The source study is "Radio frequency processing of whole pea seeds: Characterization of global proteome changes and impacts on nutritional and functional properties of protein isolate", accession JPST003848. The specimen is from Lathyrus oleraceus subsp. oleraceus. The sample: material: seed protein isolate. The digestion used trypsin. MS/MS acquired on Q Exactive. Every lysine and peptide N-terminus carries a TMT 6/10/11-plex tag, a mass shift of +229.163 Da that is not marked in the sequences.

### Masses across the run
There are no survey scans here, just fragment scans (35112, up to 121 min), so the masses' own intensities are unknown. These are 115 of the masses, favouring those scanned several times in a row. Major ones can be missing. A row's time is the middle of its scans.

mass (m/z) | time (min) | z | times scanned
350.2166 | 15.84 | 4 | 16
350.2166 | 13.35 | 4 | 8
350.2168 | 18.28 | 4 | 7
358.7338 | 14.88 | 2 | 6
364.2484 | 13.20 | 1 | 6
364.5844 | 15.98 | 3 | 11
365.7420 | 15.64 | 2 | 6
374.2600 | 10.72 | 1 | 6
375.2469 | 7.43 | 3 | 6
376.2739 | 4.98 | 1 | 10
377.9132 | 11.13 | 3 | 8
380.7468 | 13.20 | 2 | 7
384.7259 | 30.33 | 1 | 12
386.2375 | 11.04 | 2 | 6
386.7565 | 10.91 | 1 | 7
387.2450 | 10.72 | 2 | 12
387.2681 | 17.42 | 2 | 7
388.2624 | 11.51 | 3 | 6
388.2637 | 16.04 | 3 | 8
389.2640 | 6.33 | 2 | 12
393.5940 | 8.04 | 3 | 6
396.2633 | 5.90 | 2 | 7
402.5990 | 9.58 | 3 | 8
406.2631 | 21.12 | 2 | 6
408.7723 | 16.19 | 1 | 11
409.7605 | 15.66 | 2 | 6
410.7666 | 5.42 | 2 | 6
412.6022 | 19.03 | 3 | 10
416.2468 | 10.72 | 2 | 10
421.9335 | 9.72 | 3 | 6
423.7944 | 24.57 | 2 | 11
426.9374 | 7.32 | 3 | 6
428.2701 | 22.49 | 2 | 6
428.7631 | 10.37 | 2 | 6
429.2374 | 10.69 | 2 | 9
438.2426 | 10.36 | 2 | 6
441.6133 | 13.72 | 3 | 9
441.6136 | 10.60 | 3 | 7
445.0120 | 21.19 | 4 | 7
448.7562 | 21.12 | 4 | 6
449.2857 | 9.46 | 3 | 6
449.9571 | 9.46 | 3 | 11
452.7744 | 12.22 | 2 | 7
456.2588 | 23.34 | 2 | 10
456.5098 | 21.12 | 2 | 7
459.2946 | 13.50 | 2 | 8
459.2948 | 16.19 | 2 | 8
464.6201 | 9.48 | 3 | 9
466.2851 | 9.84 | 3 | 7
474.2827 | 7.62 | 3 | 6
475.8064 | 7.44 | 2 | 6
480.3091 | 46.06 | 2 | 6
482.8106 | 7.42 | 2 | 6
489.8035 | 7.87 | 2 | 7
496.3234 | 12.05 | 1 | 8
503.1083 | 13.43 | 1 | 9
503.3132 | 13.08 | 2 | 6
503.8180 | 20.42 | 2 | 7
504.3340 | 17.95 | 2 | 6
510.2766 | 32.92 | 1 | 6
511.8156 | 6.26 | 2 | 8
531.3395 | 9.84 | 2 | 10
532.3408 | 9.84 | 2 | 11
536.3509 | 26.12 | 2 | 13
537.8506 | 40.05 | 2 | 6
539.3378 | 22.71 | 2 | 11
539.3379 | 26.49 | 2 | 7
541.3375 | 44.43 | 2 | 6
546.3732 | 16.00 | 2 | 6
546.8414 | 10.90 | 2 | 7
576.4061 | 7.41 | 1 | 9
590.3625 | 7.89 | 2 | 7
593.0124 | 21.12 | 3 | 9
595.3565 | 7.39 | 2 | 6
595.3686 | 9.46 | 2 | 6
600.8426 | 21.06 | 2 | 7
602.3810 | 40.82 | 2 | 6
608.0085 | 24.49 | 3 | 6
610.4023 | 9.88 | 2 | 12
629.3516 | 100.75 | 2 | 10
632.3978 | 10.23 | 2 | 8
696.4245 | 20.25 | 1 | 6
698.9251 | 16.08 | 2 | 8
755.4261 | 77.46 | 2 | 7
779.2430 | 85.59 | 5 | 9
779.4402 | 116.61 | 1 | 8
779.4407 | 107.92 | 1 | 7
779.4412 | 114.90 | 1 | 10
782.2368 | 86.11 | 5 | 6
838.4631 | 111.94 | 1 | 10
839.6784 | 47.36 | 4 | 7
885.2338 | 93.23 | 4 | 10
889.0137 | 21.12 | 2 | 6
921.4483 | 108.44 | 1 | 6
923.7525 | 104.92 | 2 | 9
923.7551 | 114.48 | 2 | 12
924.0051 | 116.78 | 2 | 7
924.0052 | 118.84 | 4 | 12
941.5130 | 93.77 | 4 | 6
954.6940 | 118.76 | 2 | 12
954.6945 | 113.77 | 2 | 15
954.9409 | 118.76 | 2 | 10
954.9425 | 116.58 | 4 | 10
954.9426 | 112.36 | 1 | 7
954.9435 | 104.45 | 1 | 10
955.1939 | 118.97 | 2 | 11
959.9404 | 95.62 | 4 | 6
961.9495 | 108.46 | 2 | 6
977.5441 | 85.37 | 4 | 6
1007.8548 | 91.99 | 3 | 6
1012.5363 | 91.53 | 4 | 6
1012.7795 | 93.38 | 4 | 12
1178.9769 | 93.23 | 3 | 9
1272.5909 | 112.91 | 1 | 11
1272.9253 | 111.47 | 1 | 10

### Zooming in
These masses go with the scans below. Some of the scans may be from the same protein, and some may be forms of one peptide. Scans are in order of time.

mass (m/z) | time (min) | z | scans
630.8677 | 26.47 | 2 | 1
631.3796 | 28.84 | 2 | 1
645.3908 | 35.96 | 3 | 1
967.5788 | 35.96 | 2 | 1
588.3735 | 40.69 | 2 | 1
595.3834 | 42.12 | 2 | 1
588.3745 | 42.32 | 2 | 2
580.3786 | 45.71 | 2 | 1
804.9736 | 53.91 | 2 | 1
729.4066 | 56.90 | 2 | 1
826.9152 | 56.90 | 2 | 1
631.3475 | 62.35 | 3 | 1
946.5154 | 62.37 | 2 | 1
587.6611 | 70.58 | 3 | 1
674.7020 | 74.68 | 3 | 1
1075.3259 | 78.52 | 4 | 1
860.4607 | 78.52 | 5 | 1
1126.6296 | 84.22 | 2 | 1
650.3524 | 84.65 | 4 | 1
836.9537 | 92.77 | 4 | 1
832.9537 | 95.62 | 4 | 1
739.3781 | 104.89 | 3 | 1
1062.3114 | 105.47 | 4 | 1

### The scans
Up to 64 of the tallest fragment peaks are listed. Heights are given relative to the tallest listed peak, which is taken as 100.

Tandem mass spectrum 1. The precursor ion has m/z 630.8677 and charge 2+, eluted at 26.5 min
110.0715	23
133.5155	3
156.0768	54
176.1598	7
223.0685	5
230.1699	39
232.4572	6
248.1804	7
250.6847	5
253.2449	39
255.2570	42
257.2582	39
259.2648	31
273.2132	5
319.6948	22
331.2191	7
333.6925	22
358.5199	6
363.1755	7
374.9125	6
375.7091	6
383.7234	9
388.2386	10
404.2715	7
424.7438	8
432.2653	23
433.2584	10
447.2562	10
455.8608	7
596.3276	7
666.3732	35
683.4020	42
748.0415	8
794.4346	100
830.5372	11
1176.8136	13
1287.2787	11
Match: TTPHQVLVH (99%)
Source protein: Oleosin (KIW84_035287, A0A9D4Y0S6)
Fragment matches:
| m/z | ion |
|---|---|
| 156.0768 | y1 |
| 331.2191 | b1 |
| 432.2653 | b2 |
| 666.3732 | b4 |
| 333.6925 | b4(2+) |
| 794.4346 | b5 |
| 447.2562 | b6(2+) |
| 404.2715 | a2 |
| 363.1755 | int PHQ |
| 110.0715 | H immonium |
| 230.1699 | cleaved tag |

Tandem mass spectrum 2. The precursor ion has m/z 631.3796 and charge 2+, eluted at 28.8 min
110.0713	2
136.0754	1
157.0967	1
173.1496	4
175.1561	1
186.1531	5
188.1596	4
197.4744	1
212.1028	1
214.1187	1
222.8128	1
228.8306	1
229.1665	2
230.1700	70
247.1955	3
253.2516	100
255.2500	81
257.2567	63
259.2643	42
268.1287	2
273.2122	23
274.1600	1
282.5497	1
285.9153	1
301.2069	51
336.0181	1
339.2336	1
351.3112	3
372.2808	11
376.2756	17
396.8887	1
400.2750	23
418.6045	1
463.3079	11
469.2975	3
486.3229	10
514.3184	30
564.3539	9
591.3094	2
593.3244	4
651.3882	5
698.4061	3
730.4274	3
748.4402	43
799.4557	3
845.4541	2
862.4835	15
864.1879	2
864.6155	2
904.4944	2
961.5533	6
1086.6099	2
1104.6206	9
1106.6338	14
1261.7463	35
Match: AVNPSTSK (99%)
Source protein: Cleavage polyadenylation factor subunit fip1 (KIW84_051560, A0A9D4WMP9)
Fragment matches:
| m/z | ion |
|---|---|
| 376.2756 | y1 |
| 463.3079 | y2 |
| 564.3539 | y3 |
| 651.3882 | y4 |
| 748.4402 | y5 |
| 862.4835 | y6 |
| 961.5533 | y7 |
| 301.2069 | b1 |
| 400.2750 | b2 |
| 514.3184 | b3 |
| 698.4061 | b5 |
| 799.4557 | b6 |
| 730.4274 | y5-H2O |
| 845.4541 | y6-NH3 |
| 273.2122 | a1 |
| 372.2808 | a2 |
| 486.3229 | a3 |
| 1261.7463 | precursor |
| 230.1700 | cleaved tag |

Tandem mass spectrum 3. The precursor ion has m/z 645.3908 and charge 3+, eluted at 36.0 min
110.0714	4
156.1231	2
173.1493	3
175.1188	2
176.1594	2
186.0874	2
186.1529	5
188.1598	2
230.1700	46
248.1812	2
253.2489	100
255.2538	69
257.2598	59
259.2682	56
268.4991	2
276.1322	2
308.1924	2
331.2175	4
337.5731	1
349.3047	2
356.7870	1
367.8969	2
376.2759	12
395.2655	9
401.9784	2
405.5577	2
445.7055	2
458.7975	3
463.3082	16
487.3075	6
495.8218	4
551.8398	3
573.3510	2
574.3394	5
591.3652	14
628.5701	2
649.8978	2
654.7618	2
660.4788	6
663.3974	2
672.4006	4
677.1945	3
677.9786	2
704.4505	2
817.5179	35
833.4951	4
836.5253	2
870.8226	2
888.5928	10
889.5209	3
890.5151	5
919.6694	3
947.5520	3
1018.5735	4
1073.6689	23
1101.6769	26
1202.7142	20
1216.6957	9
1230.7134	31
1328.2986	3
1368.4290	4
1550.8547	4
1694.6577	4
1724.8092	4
Match: TKEVGQEIQSK (99%)
Source protein: Oleosin (KIW84_035287, A0A9D4Y0S6)
Fragment matches:
| m/z | ion |
|---|---|
| 376.2759 | y1 |
| 463.3082 | y2 |
| 591.3652 | y3 |
| 704.4505 | y4 |
| 833.4951 | y5 |
| 1018.5735 | y7 |
| 331.2175 | b1 |
| 817.5179 | b3 |
| 458.7975 | b4(2+) |
| 487.3075 | b5(2+) |
| 1101.6769 | b6 |
| 1230.7134 | b7 |
| 672.4006 | b8(2+) |
| 573.3510 | y3-H2O |
| 574.3394 | y3-NH3 |
| 663.3974 | b8-H2O(2+) |
| 660.4788 | a2 |
| 1073.6689 | a6 |
| 1202.7142 | a7 |
| 230.1700 | cleaved tag |

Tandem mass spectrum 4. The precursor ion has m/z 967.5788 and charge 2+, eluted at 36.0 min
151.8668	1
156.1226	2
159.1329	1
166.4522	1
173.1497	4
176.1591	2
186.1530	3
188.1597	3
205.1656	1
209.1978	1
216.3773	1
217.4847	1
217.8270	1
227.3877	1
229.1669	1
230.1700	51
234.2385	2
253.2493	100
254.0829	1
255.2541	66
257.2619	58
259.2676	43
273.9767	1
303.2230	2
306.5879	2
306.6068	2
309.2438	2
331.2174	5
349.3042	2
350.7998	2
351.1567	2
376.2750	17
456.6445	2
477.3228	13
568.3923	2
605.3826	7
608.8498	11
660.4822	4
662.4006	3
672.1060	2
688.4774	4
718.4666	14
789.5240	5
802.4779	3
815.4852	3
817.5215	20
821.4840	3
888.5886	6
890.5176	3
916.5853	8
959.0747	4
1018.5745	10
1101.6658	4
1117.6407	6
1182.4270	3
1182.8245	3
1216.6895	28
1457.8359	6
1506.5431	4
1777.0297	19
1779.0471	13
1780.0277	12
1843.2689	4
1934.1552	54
The same neutral mass as scan 3, in a different charge state and at about the same time. Recurring here: that scan's b1, b3, b6, y1 and y7.
Match: TKEVGQEIQSK (90%)
Source protein: Oleosin (KIW84_035287, A0A9D4Y0S6)
Fragment matches:
| m/z | ion |
|---|---|
| 376.2750 | y1 |
| 1018.5745 | y7 |
| 1117.6407 | y8 |
| 802.4779 | y10(2+) |
| 331.2174 | b1 |
| 688.4774 | b2 |
| 817.5215 | b3 |
| 916.5853 | b4 |
| 1101.6658 | b6 |
| 815.4852 | y5-H2O |
| 303.2230 | a1 |
| 660.4822 | a2 |
| 789.5240 | a3 |
| 888.5886 | a4 |
| 959.0747 | precursor-NH3(2+) |
| 1934.1552 | precursor |
| 230.1700 | cleaved tag |

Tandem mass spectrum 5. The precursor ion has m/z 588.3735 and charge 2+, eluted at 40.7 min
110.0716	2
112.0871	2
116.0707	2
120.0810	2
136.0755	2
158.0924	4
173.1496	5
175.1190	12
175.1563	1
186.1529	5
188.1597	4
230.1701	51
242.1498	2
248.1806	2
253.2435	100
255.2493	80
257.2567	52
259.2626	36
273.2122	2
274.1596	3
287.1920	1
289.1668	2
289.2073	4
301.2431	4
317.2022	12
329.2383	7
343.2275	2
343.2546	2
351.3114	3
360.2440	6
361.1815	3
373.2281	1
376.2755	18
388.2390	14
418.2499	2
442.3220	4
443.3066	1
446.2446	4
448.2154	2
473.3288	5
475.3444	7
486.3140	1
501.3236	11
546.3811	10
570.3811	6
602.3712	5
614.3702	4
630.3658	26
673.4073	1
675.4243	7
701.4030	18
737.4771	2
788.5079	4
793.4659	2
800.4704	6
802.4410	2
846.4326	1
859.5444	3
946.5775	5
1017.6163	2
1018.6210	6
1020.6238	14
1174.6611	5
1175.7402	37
Match: SALEAVK (99%)
Source protein: 2,3-bisphosphoglycerate-independent phosphoglycerate mutase (KIW84_033850, A0A9D5B3P8)
Fragment matches:
| m/z | ion |
|---|---|
| 376.2755 | y1 |
| 475.3444 | y2 |
| 546.3811 | y3 |
| 675.4243 | y4 |
| 788.5079 | y5 |
| 859.5444 | y6 |
| 317.2022 | b1 |
| 388.2390 | b2 |
| 501.3236 | b3 |
| 630.3658 | b4 |
| 701.4030 | b5 |
| 800.4704 | b6 |
| 289.2073 | a1 |
| 360.2440 | a2 |
| 473.3288 | a3 |
| 602.3712 | a4 |
| 673.4073 | a5 |
| 1175.7402 | precursor |
| 230.1701 | cleaved tag |

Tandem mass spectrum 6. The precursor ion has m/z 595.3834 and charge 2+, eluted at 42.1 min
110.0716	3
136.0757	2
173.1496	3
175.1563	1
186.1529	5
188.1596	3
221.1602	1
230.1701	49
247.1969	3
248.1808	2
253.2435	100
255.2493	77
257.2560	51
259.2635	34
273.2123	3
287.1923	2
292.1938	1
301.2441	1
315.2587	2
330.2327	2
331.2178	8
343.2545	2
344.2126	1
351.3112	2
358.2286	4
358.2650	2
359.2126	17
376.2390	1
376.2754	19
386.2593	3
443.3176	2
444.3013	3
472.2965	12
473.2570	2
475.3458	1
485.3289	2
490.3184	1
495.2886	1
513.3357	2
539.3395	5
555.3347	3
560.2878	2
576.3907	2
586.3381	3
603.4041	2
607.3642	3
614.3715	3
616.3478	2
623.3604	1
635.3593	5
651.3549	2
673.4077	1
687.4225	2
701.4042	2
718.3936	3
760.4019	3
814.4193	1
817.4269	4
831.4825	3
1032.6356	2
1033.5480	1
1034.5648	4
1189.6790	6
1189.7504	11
Match: GVVESLK (70%); GVVESIK (20%)
Source protein: Isocitrate dehydrogenase (NAD(+)) idh1 (KIW84_043148, A0A9D5ANQ3)
Fragment matches under the best match:
| m/z | ion |
|---|---|
| 376.2754 | y1 |
| 576.3907 | y3 |
| 287.1923 | b1 |
| 386.2593 | b2 |
| 485.3289 | b3 |
| 614.3715 | b4 |
| 701.4042 | b5 |
| 687.4225 | y4-H2O |
| 344.2126 | y4-H2O(2+) |
| 358.2650 | a2 |
| 673.4077 | a5 |
| 1189.7504 | precursor |
| 230.1701 | cleaved tag |

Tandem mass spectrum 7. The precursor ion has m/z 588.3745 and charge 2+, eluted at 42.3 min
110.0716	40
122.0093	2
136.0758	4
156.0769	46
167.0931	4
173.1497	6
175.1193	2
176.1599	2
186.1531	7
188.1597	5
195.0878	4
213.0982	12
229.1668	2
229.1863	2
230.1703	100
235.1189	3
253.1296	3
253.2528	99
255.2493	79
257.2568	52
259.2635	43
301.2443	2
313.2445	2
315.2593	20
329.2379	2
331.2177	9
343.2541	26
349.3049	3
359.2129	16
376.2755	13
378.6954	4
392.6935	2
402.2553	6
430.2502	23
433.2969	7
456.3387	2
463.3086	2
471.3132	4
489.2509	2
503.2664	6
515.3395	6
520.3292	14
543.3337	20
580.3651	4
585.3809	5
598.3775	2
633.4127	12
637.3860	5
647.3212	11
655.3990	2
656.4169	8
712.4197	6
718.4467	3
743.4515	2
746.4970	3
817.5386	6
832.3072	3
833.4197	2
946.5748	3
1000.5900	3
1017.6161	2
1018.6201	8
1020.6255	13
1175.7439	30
Match: EAILSGK (99%)
Source protein: 2,3-bisphosphoglycerate-independent phosphoglycerate mutase (KIW84_033850, A0A9D5B3P8)
Fragment matches:
| m/z | ion |
|---|---|
| 376.2755 | y1 |
| 433.2969 | y2 |
| 520.3292 | y3 |
| 633.4127 | y4 |
| 746.4970 | y5 |
| 817.5386 | y6 |
| 359.2129 | b1 |
| 430.2502 | b2 |
| 543.3337 | b3 |
| 656.4169 | b4 |
| 743.4515 | b5 |
| 331.2177 | a1 |
| 402.2553 | a2 |
| 515.3395 | a3 |
| 1175.7439 | precursor |
| 230.1703 | cleaved tag |

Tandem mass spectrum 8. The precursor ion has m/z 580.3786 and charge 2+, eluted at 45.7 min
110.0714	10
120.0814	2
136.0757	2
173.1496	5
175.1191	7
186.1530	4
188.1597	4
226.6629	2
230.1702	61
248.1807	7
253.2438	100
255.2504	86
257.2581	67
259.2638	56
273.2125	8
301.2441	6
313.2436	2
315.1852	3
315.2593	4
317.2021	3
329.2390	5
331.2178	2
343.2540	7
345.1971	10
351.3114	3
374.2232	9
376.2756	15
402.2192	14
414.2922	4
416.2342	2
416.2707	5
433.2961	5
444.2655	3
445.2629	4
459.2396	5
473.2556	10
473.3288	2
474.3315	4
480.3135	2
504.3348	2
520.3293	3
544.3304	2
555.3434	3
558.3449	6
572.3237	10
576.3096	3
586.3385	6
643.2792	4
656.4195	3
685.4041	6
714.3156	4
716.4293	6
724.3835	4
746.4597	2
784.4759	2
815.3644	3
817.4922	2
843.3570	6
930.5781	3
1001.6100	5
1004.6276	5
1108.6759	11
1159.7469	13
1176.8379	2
Match: LALEAGK (65%)
Source protein: Large ribosomal subunit protein uL11c (KIW84_053169, A0A9D5AIF5), if the peptide is right
Fragment matches:
| m/z | ion |
|---|---|
| 376.2756 | y1 |
| 433.2961 | y2 |
| 504.3348 | y3 |
| 746.4597 | y5 |
| 817.4922 | y6 |
| 343.2540 | b1 |
| 414.2922 | b2 |
| 656.4195 | b4 |
| 784.4759 | b6 |
| 416.2707 | y2-NH3 |
| 315.2593 | a1 |
| 1159.7469 | precursor |
| 230.1702 | cleaved tag |

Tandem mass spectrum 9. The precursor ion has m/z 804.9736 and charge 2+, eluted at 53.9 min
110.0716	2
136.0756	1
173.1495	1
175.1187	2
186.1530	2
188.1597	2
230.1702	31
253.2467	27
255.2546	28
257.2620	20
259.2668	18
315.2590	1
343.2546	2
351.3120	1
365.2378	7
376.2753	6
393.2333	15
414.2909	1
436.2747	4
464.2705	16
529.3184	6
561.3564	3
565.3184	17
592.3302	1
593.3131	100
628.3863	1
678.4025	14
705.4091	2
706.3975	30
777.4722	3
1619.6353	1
Match: LADVASYVGQK (90%)
Source protein: Oleosin (KIW84_035287, A0A9D4Y0S6)
Fragment matches:
| m/z | ion |
|---|---|
| 376.2753 | y1 |
| 561.3564 | y3 |
| 343.2546 | b1 |
| 414.2909 | b2 |
| 529.3184 | b3 |
| 628.3863 | b4 |
| 315.2590 | a1 |
| 136.0756 | Y immonium |
| 230.1702 | cleaved tag |

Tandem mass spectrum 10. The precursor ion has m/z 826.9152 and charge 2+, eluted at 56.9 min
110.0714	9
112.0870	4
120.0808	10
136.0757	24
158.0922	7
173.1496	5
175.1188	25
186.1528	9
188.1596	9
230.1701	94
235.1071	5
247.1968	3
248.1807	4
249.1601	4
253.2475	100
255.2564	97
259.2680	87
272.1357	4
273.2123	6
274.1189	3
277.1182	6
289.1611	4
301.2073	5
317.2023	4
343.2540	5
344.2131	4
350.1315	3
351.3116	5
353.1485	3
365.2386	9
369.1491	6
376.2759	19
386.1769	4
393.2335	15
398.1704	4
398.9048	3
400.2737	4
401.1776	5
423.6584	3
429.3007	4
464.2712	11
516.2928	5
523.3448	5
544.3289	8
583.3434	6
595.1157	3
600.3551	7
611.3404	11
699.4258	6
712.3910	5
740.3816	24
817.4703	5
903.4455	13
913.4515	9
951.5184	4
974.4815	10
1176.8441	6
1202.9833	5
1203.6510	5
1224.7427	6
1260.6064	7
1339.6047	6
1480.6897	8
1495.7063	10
Match: YAFEYAYLNNR (99%)
Source protein: Isocitrate dehydrogenase (NAD(+)) idh1 (KIW84_043148, A0A9D5ANQ3)
Fragment matches:
| m/z | ion |
|---|---|
| 175.1188 | y1 |
| 289.1611 | y2 |
| 516.2928 | y4 |
| 913.4515 | y7 |
| 1260.6064 | y10 |
| 393.2335 | b1 |
| 464.2712 | b2 |
| 611.3404 | b3 |
| 740.3816 | b4 |
| 903.4455 | b5 |
| 974.4815 | b6 |
| 158.0922 | y1-NH3 |
| 272.1357 | y2-NH3 |
| 386.1769 | y3-NH3 |
| 365.2386 | a1 |
| 583.3434 | a3 |
| 712.3910 | a4 |
| 398.1704 | int YAY |
| 112.0870 | R-NH3 immonium |
| 120.0808 | F immonium |
| 136.0757 | Y immonium |
| 230.1701 | cleaved tag |

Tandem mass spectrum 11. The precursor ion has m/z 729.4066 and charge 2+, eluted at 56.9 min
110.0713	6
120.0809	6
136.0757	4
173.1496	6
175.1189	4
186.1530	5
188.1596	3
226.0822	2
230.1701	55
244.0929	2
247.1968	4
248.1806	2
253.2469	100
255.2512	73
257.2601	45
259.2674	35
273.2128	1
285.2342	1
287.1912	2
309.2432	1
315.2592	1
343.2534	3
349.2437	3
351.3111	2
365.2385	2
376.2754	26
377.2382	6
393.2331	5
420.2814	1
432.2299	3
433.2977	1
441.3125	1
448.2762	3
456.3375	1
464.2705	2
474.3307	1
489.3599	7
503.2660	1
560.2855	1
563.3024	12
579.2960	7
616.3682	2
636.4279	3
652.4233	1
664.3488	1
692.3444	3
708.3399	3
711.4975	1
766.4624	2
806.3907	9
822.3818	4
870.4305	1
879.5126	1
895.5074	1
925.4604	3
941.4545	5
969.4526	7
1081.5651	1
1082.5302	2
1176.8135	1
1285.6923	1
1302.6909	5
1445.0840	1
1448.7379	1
Match: no peptide assigned

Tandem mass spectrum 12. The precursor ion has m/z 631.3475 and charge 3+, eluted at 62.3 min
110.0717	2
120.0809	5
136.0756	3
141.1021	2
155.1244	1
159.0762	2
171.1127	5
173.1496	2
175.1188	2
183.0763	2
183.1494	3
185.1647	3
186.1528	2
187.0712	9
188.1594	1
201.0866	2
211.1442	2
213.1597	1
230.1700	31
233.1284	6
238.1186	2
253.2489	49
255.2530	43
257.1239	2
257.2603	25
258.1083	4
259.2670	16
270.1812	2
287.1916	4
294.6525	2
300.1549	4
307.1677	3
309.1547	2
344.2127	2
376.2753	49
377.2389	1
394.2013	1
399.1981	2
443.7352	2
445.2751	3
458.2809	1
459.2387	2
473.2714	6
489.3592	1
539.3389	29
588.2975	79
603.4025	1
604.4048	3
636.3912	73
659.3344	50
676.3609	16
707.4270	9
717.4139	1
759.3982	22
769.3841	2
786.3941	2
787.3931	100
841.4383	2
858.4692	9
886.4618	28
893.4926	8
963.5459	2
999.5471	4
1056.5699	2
Match: GWDAQVLGEAPYK (99%)
Source protein: 2,3-bisphosphoglycerate-independent phosphoglycerate mutase (KIW84_033850, A0A9D5B3P8)
Fragment matches:
| m/z | ion |
|---|---|
| 376.2753 | y1 |
| 539.3389 | y2 |
| 636.3912 | y3 |
| 707.4270 | y4 |
| 893.4926 | y6 |
| 287.1916 | b1 |
| 473.2714 | b2 |
| 588.2975 | b3 |
| 659.3344 | b4 |
| 787.3931 | b5 |
| 886.4618 | b6 |
| 999.5471 | b7 |
| 1056.5699 | b8 |
| 769.3841 | b5-H2O |
| 445.2751 | a2 |
| 759.3982 | a5 |
| 858.4692 | a6 |
| 159.0762 | int DA-CO |
| 171.1127 | int LG |
| 183.0763 | int EA-H2O |
| 185.1647 | int VL-CO |
| 187.0712 | int DA |
| 201.0866 | int EA |
| 213.1597 | int VL |
| 258.1083 | int GEA |
| 270.1812 | int VLG |
| 300.1549 | int LGE |
| 136.0756 | Y immonium |
| 230.1700 | cleaved tag |

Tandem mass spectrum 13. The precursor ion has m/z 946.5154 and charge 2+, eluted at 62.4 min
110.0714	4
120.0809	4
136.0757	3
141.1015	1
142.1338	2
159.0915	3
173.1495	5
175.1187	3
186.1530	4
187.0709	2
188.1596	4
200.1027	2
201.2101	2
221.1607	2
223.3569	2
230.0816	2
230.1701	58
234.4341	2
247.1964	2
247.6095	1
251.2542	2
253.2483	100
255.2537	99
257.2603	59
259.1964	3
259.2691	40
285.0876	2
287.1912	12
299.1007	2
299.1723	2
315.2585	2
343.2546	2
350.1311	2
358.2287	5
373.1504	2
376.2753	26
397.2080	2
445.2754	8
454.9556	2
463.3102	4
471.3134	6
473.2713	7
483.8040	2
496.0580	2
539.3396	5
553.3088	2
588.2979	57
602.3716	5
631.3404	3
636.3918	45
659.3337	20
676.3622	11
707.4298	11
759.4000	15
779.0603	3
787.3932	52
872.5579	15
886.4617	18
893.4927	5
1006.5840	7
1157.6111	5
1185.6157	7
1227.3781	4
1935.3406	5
The same neutral mass as scan 12, in a different charge state and at about the same time. Shared peaks include that scan's b4, b5, b6, y1, y2, y3, y4 and y6.
Match: GWDAQVLGEAPYK (90%)
Source protein: 2,3-bisphosphoglycerate-independent phosphoglycerate mutase (KIW84_033850, A0A9D5B3P8)
Fragment matches:
| m/z | ion |
|---|---|
| 376.2753 | y1 |
| 539.3396 | y2 |
| 636.3918 | y3 |
| 707.4298 | y4 |
| 893.4927 | y6 |
| 1006.5840 | y7 |
| 287.1912 | b1 |
| 473.2713 | b2 |
| 588.2979 | b3 |
| 659.3337 | b4 |
| 787.3932 | b5 |
| 886.4617 | b6 |
| 1185.6157 | b9 |
| 259.1964 | a1 |
| 445.2754 | a2 |
| 631.3404 | a4 |
| 759.4000 | a5 |
| 1157.6111 | a9 |
| 299.1723 | int AQV |
| 373.1504 | int WDA |
| 136.0757 | Y immonium |
| 159.0915 | W immonium |
| 230.1701 | cleaved tag |

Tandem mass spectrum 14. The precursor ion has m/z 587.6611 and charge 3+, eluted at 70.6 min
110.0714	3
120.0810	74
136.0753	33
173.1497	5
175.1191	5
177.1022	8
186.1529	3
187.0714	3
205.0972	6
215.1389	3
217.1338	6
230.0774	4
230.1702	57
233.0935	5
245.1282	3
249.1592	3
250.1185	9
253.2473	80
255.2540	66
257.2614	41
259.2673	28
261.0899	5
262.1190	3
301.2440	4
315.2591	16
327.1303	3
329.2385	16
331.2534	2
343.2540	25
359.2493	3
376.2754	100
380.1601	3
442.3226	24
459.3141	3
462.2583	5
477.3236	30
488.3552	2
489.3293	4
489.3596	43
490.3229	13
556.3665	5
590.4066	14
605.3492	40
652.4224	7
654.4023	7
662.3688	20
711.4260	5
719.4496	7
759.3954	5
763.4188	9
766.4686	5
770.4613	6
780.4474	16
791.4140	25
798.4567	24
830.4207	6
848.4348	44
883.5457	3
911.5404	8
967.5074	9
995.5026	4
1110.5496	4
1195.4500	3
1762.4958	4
Match: IFDGEGFNYIK (99%)
Source protein: 2,3-bisphosphoglycerate-independent phosphoglycerate mutase (KIW84_033850, A0A9D5B3P8)
Fragment matches:
| m/z | ion |
|---|---|
| 376.2754 | y1 |
| 489.3596 | y2 |
| 652.4224 | y3 |
| 766.4686 | y4 |
| 343.2540 | b1 |
| 490.3229 | b2 |
| 605.3492 | b3 |
| 662.3688 | b4 |
| 791.4140 | b5 |
| 848.4348 | b6 |
| 995.5026 | b7 |
| 359.2493 | y1-NH3 |
| 830.4207 | b6-H2O |
| 315.2591 | a1 |
| 763.4188 | a5 |
| 967.5074 | a7 |
| 177.1022 | int GF-CO |
| 187.0714 | int GE |
| 205.0972 | int GF |
| 262.1190 | int FN |
| 120.0810 | F immonium |
| 136.0753 | Y immonium |
| 230.1702 | cleaved tag |
Another precursor seems to contribute: VLPDGSLMEITK (3+), giving b2 442.3226, y2 477.3236, y3 590.4066, b4 654.4023, b5 711.4260, y4 719.4496, b6 798.4567, b7 911.5404

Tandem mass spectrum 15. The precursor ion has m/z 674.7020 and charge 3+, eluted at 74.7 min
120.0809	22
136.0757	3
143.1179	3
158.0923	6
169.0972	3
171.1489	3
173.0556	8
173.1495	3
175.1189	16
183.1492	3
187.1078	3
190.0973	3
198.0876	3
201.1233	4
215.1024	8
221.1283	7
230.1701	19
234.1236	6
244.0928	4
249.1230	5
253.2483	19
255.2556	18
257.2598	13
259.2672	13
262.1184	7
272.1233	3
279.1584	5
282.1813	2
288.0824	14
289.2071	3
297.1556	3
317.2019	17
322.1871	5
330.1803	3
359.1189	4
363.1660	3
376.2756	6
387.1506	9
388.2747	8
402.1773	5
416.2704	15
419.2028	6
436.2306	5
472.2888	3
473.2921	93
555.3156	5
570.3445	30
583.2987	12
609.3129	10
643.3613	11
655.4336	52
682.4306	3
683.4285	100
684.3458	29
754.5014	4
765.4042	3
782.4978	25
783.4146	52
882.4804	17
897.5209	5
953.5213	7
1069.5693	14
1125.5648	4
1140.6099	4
Match: SVGPIVDGDAVVTFNFR (99%)
Source protein: 2,3-bisphosphoglycerate-independent phosphoglycerate mutase (KIW84_033850, A0A9D5B3P8)
Fragment matches:
| m/z | ion |
|---|---|
| 175.1189 | y1 |
| 322.1871 | y2 |
| 436.2306 | y3 |
| 583.2987 | y4 |
| 684.3458 | y5 |
| 783.4146 | y6 |
| 882.4804 | y7 |
| 953.5213 | y8 |
| 1125.5648 | y10 |
| 317.2019 | b1 |
| 416.2704 | b2 |
| 473.2921 | b3 |
| 570.3445 | b4 |
| 683.4285 | b5 |
| 782.4978 | b6 |
| 897.5209 | b7 |
| 1069.5693 | b9 |
| 1140.6099 | b10 |
| 158.0923 | y1-NH3 |
| 419.2028 | y3-NH3 |
| 765.4042 | y6-H2O |
| 289.2071 | a1 |
| 388.2747 | a2 |
| 655.4336 | a5 |
| 754.5014 | a6 |
| 173.0556 | int DG |
| 187.1078 | int VD-CO |
| 201.1233 | int VT |
| 215.1024 | int VD |
| 221.1283 | int TF-CO |
| 234.1236 | int FN-CO |
| 244.0928 | int GDA |
| 249.1230 | int TF |
| 262.1184 | int FN |
| 272.1233 | int VDG |
| 288.0824 | int DGD |
| 359.1189 | int DGDA |
| 363.1660 | int TFN |
| 387.1506 | int VDGD |
| 120.0809 | F immonium |
| 230.1701 | cleaved tag |

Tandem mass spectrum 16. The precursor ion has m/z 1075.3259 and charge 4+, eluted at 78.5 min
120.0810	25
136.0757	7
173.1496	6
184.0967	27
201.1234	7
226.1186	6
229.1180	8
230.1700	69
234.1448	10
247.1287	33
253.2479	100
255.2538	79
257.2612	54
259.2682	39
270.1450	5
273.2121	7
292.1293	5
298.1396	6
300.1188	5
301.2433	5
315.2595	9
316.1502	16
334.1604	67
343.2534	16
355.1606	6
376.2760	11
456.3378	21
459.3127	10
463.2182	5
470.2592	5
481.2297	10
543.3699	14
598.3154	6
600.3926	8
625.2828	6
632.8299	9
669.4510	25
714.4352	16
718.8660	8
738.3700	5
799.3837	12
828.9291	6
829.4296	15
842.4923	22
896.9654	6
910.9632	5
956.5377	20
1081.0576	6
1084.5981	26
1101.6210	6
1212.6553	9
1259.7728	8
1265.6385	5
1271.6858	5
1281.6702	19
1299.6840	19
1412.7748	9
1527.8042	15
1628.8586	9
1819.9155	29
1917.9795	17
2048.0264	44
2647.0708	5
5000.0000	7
Match: SGYFDEKLEEYVEIPSDSGITFNEKPIM(ox)K (90%)
Source protein: 2,3-bisphosphoglycerate-independent phosphoglycerate mutase (KIW84_033850, A0A9D5B3P8)
Fragment matches:
| m/z | ion |
|---|---|
| 376.2760 | y1 |
| 799.3837 | b5 |
| 1527.8042 | b9 |
| 828.9291 | b10(2+) |
| 1819.9155 | b11 |
| 2048.0264 | b13 |
| 1081.0576 | b14(2+) |
| 459.3127 | y2-CH4SO |
| 669.4510 | y4-CH4SO |
| 120.0810 | F immonium |
| 136.0757 | Y immonium |
| 230.1700 | cleaved tag |

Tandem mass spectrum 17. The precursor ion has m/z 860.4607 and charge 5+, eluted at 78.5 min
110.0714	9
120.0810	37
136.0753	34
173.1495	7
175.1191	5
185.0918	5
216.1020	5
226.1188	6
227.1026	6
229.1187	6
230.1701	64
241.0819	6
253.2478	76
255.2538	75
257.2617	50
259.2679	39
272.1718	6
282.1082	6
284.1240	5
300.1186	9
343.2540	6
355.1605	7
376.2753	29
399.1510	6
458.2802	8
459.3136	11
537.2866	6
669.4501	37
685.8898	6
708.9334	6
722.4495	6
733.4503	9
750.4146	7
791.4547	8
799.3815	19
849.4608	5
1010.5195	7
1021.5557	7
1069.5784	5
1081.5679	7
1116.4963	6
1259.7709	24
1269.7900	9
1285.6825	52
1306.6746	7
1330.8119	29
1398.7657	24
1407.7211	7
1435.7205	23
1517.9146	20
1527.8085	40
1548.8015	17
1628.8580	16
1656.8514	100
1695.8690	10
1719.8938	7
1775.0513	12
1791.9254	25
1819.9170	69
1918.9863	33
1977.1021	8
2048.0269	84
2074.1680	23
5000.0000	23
The same neutral mass as scan 16, at another charge and at about the same time. Shared peaks include that scan's b5, b9, b11, b13 and y1.
Match: SGYFDEKLEEYVEIPSDSGITFNEKPIM(ox)K (90%)
Source protein: 2,3-bisphosphoglycerate-independent phosphoglycerate mutase (KIW84_033850, A0A9D5B3P8)
Fragment matches:
| m/z | ion |
|---|---|
| 376.2753 | y1 |
| 733.4503 | y4 |
| 791.4547 | y9(2+) |
| 1069.5784 | y15(2+) |
| 537.2866 | b3 |
| 799.3815 | b5 |
| 1285.6825 | b7 |
| 1398.7657 | b8 |
| 1527.8085 | b9 |
| 1656.8514 | b10 |
| 1819.9170 | b11 |
| 1918.9863 | b12 |
| 2048.0269 | b13 |
| 459.3136 | y2-CH4SO |
| 669.4501 | y4-CH4SO |
| 1269.7900 | y7-CH4SO |
| 1517.9146 | y9-CH4SO |
| 1775.0513 | y12-CH4SO |
| 1977.1021 | y14-CH4SO |
| 2074.1680 | y15-CH4SO |
| 1628.8580 | a10 |
| 1791.9254 | a11 |
| 185.0918 | int PS |
| 229.1187 | int VE |
| 282.1082 | int PSD-H2O |
| 300.1186 | int PSD |
| 120.0810 | F immonium |
| 136.0753 | Y immonium |
| 230.1701 | cleaved tag |

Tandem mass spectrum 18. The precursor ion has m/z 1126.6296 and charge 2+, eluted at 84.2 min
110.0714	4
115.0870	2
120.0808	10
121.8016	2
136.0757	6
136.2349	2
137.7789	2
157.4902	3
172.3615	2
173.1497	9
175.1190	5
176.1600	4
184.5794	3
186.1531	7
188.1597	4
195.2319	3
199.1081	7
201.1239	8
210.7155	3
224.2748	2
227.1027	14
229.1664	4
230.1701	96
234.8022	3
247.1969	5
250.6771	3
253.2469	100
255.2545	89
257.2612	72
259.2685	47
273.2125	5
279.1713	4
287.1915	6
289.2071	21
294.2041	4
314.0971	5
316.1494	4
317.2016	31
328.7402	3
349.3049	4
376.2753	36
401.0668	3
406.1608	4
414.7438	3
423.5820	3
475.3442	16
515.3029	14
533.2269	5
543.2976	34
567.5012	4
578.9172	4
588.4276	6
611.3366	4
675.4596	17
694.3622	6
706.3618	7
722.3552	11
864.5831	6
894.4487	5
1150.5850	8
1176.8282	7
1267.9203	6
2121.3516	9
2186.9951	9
Match: none found

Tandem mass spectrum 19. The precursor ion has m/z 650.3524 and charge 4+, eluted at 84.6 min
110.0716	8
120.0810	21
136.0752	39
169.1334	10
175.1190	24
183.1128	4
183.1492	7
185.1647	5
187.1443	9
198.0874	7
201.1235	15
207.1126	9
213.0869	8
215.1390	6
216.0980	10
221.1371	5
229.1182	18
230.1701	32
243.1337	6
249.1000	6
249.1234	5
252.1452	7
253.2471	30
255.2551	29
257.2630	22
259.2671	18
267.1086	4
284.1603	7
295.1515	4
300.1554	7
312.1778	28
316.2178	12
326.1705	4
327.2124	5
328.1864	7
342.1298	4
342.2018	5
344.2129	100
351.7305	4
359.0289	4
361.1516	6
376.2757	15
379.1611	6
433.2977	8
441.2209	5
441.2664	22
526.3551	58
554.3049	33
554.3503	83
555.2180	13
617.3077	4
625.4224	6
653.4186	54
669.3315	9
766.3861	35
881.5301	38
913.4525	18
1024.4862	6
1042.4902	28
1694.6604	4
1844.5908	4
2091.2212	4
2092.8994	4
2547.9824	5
Match: NPIVLDLAYNTIEFPDIEHR (99%)
Source protein: Signal recognition particle subunit SRP68 (KIW84_071030, A0A9D4VHR4)
Fragment matches:
| m/z | ion |
|---|---|
| 175.1190 | y1 |
| 312.1778 | y2 |
| 441.2209 | y3 |
| 554.3049 | y4 |
| 669.3315 | y5 |
| 766.3861 | y6 |
| 913.4525 | y7 |
| 1042.4902 | y8 |
| 344.2129 | b1 |
| 441.2664 | b2 |
| 554.3503 | b3 |
| 653.4186 | b4 |
| 881.5301 | b6 |
| 295.1515 | y2-NH3 |
| 1024.4862 | y8-H2O |
| 316.2178 | a1 |
| 526.3551 | a3 |
| 625.4224 | a4 |
| 187.1443 | int TI-CO |
| 198.0874 | int NT-H2O |
| 201.1235 | int LD-CO |
| 213.0869 | int PD |
| 215.1390 | int TI |
| 216.0980 | int NT |
| 229.1182 | int LD |
| 243.1337 | int IE |
| 249.1000 | int EH-H2O |
| 267.1086 | int EH |
| 300.1554 | int DLA |
| 326.1705 | int PDI |
| 328.1864 | int VLD |
| 342.2018 | int LDL |
| 361.1516 | int YNT-H2O |
| 379.1611 | int YNT |
| 110.0716 | H immonium |
| 120.0810 | F immonium |
| 136.0752 | Y immonium |
| 230.1701 | cleaved tag |

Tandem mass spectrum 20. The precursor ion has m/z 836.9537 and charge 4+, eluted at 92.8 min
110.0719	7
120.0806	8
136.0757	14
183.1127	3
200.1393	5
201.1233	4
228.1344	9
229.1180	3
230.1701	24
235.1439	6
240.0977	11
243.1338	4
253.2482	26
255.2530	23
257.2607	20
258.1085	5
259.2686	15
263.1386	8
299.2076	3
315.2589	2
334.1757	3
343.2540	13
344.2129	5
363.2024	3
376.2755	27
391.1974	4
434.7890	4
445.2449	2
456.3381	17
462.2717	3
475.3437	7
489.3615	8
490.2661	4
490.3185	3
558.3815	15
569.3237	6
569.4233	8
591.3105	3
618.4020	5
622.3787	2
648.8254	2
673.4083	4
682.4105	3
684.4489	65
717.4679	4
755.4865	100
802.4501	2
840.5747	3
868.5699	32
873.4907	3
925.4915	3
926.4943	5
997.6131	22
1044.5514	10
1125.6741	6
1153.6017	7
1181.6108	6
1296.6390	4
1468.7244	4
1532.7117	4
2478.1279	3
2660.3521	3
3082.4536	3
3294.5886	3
Match: LILDAIEQVGGIYVVTADHGNAEDM(ox)VK (90%)
Source protein: 2,3-bisphosphoglycerate-independent phosphoglycerate mutase (KIW84_033850, A0A9D5B3P8)
Fragment matches:
| m/z | ion |
|---|---|
| 376.2755 | y1 |
| 475.3437 | y2 |
| 622.3787 | y3 |
| 1532.7117 | y12 |
| 343.2540 | b1 |
| 456.3381 | b2 |
| 569.4233 | b3 |
| 684.4489 | b4 |
| 755.4865 | b5 |
| 868.5699 | b6 |
| 997.6131 | b7 |
| 1125.6741 | b8 |
| 558.3815 | y3-CH4SO |
| 673.4083 | y4-CH4SO |
| 802.4501 | y5-CH4SO |
| 873.4907 | y6-CH4SO |
| 1044.5514 | y8-CH4SO |
| 1181.6108 | y9-CH4SO |
| 1296.6390 | y10-CH4SO |
| 1468.7244 | y12-CH4SO |
| 315.2589 | a1 |
| 840.5747 | a6 |
| 183.1127 | int VT-H2O |
| 200.1393 | int QV-CO |
| 201.1233 | int VT |
| 228.1344 | int QV |
| 229.1180 | int LD |
| 235.1439 | int YV-CO |
| 240.0977 | int EQ-H2O |
| 243.1338 | int IE |
| 258.1085 | int EQ |
| 263.1386 | int YV |
| 334.1757 | int GIY |
| 391.1974 | int GGIY |
| 110.0719 | H immonium |
| 136.0757 | Y immonium |
| 230.1701 | cleaved tag |
Another precursor seems to contribute: NPQLQDLDIFVNYVEIK (3+), giving y2 489.3615, b3 569.3237, y3 618.4020, b4 682.4105, y4 717.4679, b6 925.4915, b8 1153.6017

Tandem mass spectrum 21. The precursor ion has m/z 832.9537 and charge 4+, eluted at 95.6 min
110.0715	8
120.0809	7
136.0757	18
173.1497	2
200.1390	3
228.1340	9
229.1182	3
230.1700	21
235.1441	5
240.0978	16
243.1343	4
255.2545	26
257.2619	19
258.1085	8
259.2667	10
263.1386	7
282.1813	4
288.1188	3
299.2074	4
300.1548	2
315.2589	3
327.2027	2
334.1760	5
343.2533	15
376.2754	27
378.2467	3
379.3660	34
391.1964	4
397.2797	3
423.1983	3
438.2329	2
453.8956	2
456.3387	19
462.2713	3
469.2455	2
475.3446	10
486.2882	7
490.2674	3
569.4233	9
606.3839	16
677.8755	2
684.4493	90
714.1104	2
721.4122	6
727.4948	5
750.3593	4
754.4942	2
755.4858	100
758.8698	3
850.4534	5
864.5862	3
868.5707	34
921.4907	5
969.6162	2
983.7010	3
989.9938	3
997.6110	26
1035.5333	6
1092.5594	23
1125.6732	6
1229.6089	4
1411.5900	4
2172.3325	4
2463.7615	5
Against scan 20, the neutral mass is about 16.00 Da lighter. Recurring here: scan 20's b3, b4, b5, b6, b7, b8, y1 and y2. Moved by the same mass: that scan's y3 to 606.3839.
Match: LILDAIEQVGGIYVVTADHGNAEDMVK (99%)
Source protein: 2,3-bisphosphoglycerate-independent phosphoglycerate mutase (KIW84_033850, A0A9D5B3P8)
Fragment matches:
| m/z | ion |
|---|---|
| 376.2754 | y1 |
| 475.3446 | y2 |
| 606.3839 | y3 |
| 721.4122 | y4 |
| 850.4534 | y5 |
| 921.4907 | y6 |
| 1035.5333 | y7 |
| 1092.5594 | y8 |
| 1229.6089 | y9 |
| 758.8698 | y12(2+) |
| 343.2533 | b1 |
| 456.3387 | b2 |
| 569.4233 | b3 |
| 684.4493 | b4 |
| 755.4858 | b5 |
| 868.5707 | b6 |
| 997.6110 | b7 |
| 1125.6732 | b8 |
| 750.3593 | y12-NH3(2+) |
| 315.2589 | a1 |
| 727.4948 | a5 |
| 969.6162 | a7 |
| 200.1390 | int QV-CO |
| 228.1340 | int QV |
| 229.1182 | int LD |
| 235.1441 | int YV-CO |
| 240.0978 | int EQ-H2O |
| 243.1343 | int IE |
| 258.1085 | int EQ |
| 263.1386 | int YV |
| 288.1188 | int TAD |
| 300.1548 | int LDA |
| 327.2027 | int VGGI |
| 334.1760 | int GIY |
| 391.1964 | int GGIY |
| 110.0715 | H immonium |
| 136.0757 | Y immonium |
| 230.1700 | cleaved tag |

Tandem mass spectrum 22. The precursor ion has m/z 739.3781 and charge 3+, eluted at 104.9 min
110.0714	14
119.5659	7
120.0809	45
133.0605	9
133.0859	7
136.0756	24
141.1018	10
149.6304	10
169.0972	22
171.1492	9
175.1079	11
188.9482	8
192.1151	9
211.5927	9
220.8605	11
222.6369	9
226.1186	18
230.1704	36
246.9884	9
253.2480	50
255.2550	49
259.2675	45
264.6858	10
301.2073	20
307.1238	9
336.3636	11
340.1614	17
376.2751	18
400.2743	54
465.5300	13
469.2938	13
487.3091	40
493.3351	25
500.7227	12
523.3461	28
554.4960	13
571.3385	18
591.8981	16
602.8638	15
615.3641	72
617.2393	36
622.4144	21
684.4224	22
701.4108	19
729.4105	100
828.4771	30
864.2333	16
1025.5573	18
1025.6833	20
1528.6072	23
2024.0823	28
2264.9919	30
Match: no reliable match

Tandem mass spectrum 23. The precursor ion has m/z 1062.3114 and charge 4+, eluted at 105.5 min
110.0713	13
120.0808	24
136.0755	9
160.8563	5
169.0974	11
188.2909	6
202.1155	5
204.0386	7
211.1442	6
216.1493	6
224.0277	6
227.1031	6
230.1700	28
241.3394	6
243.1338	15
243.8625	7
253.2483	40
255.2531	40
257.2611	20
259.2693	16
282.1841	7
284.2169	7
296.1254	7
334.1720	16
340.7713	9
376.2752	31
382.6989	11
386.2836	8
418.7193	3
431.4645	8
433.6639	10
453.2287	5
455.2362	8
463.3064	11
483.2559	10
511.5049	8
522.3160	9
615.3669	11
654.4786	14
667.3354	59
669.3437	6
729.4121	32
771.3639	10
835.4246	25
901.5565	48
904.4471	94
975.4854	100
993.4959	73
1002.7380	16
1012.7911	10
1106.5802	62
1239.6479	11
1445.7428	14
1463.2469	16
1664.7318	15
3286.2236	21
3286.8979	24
Match: GHAGDPASALLELLDPEQNANFLDHYLDVPIDLSK (60%)
Source protein: Lon protease homolog, mitochondrial (KIW84_064132, A0A9D4WDI7), if the peptide is right
Fragment matches:
| m/z | ion |
|---|---|
| 376.2752 | y1 |
| 463.3064 | y2 |
| 901.5565 | y6 |
| 667.3354 | b5 |
| 334.1720 | b5(2+) |
| 382.6989 | b6(2+) |
| 835.4246 | b7 |
| 993.4959 | b9 |
| 1106.5802 | b10 |
| 904.4471 | b8-H2O |
| 975.4854 | b9-H2O |
| 169.0974 | int PA |
| 211.1442 | int PI |
| 227.1031 | int PE |
| 243.1338 | int LE |
| 110.0713 | H immonium |
| 120.0808 | F immonium |
| 136.0755 | Y immonium |
| 230.1700 | cleaved tag |

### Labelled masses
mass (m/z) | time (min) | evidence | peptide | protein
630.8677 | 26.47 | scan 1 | TTPHQVLVH | Oleosin (A0A9D4Y0S6)
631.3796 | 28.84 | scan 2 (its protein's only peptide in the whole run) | AVNPSTSK | Cleavage polyadenylation factor subunit fip1 (A0A9D4WMP9) (rests on one peptide)
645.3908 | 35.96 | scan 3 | TKEVGQEIQSK | Oleosin (A0A9D4Y0S6)
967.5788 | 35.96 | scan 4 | TKEVGQEIQSK | Oleosin (A0A9D4Y0S6)
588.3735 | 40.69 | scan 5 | SALEAVK | 2,3-bisphosphoglycerate-independent phosphoglycerate mutase (A0A9D5B3P8)
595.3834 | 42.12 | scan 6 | GVVESLK (I or L uncertain) | Isocitrate dehydrogenase (NAD(+)) idh1 (A0A9D5ANQ3)
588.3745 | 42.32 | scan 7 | EAILSGK | 2,3-bisphosphoglycerate-independent phosphoglycerate mutase (A0A9D5B3P8)
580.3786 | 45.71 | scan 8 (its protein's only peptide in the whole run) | LALEAGK (uncertain) | Large ribosomal subunit protein uL11c (A0A9D5AIF5), if the peptide is right (rests on one peptide)
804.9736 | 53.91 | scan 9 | LADVASYVGQK | Oleosin (A0A9D4Y0S6)
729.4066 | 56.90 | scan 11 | unknown | -
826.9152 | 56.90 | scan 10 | YAFEYAYLNNR | Isocitrate dehydrogenase (NAD(+)) idh1 (A0A9D5ANQ3)
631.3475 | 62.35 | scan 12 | GWDAQVLGEAPYK | 2,3-bisphosphoglycerate-independent phosphoglycerate mutase (A0A9D5B3P8)
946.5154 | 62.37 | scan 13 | GWDAQVLGEAPYK | 2,3-bisphosphoglycerate-independent phosphoglycerate mutase (A0A9D5B3P8)
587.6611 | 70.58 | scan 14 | IFDGEGFNYIK | 2,3-bisphosphoglycerate-independent phosphoglycerate mutase (A0A9D5B3P8)
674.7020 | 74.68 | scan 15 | SVGPIVDGDAVVTFNFR | 2,3-bisphosphoglycerate-independent phosphoglycerate mutase (A0A9D5B3P8)
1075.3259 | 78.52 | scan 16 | SGYFDEKLEEYVEIPSDSGITFNEKPIM(ox)K | 2,3-bisphosphoglycerate-independent phosphoglycerate mutase (A0A9D5B3P8)
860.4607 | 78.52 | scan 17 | SGYFDEKLEEYVEIPSDSGITFNEKPIM(ox)K | 2,3-bisphosphoglycerate-independent phosphoglycerate mutase (A0A9D5B3P8)
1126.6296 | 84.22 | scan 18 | unknown | -
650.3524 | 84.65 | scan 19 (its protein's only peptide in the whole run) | NPIVLDLAYNTIEFPDIEHR | Signal recognition particle subunit SRP68 (A0A9D4VHR4) (rests on one peptide)
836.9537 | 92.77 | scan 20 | LILDAIEQVGGIYVVTADHGNAEDM(ox)VK | 2,3-bisphosphoglycerate-independent phosphoglycerate mutase (A0A9D5B3P8)
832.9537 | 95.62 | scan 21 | LILDAIEQVGGIYVVTADHGNAEDMVK | 2,3-bisphosphoglycerate-independent phosphoglycerate mutase (A0A9D5B3P8)
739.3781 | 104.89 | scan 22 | unknown | -
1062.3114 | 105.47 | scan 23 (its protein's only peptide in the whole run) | GHAGDPASALLELLDPEQNANFLDHYLDVPIDLSK (uncertain) | Lon protease homolog, mitochondrial (A0A9D4WDI7), if the peptide is right (rests on one peptide)

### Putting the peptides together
- Scans 1, 3, 4 and 9: 3 peptides of Oleosin (KIW84_035287, A0A9D4Y0S6). These scans cover residues 5-13, 161-171 and 179-189 of its 201 residues.
- Scans 5, 7, 12, 13, 14, 15, 16, 17, 20 and 21: 7 peptides of 2,3-bisphosphoglycerate-independent phosphoglycerate mutase (KIW84_033850, A0A9D5B3P8). These scans cover residues 110-120, 224-236, 239-245, 270-286, 374-402, 412-418 and 454-480 of its 558 residues.
- Scans 6 and 10: 2 peptides of Isocitrate dehydrogenase (NAD(+)) idh1 (KIW84_043148, A0A9D5ANQ3). These scans cover residues 169-175 and 188-198 of its 372 residues.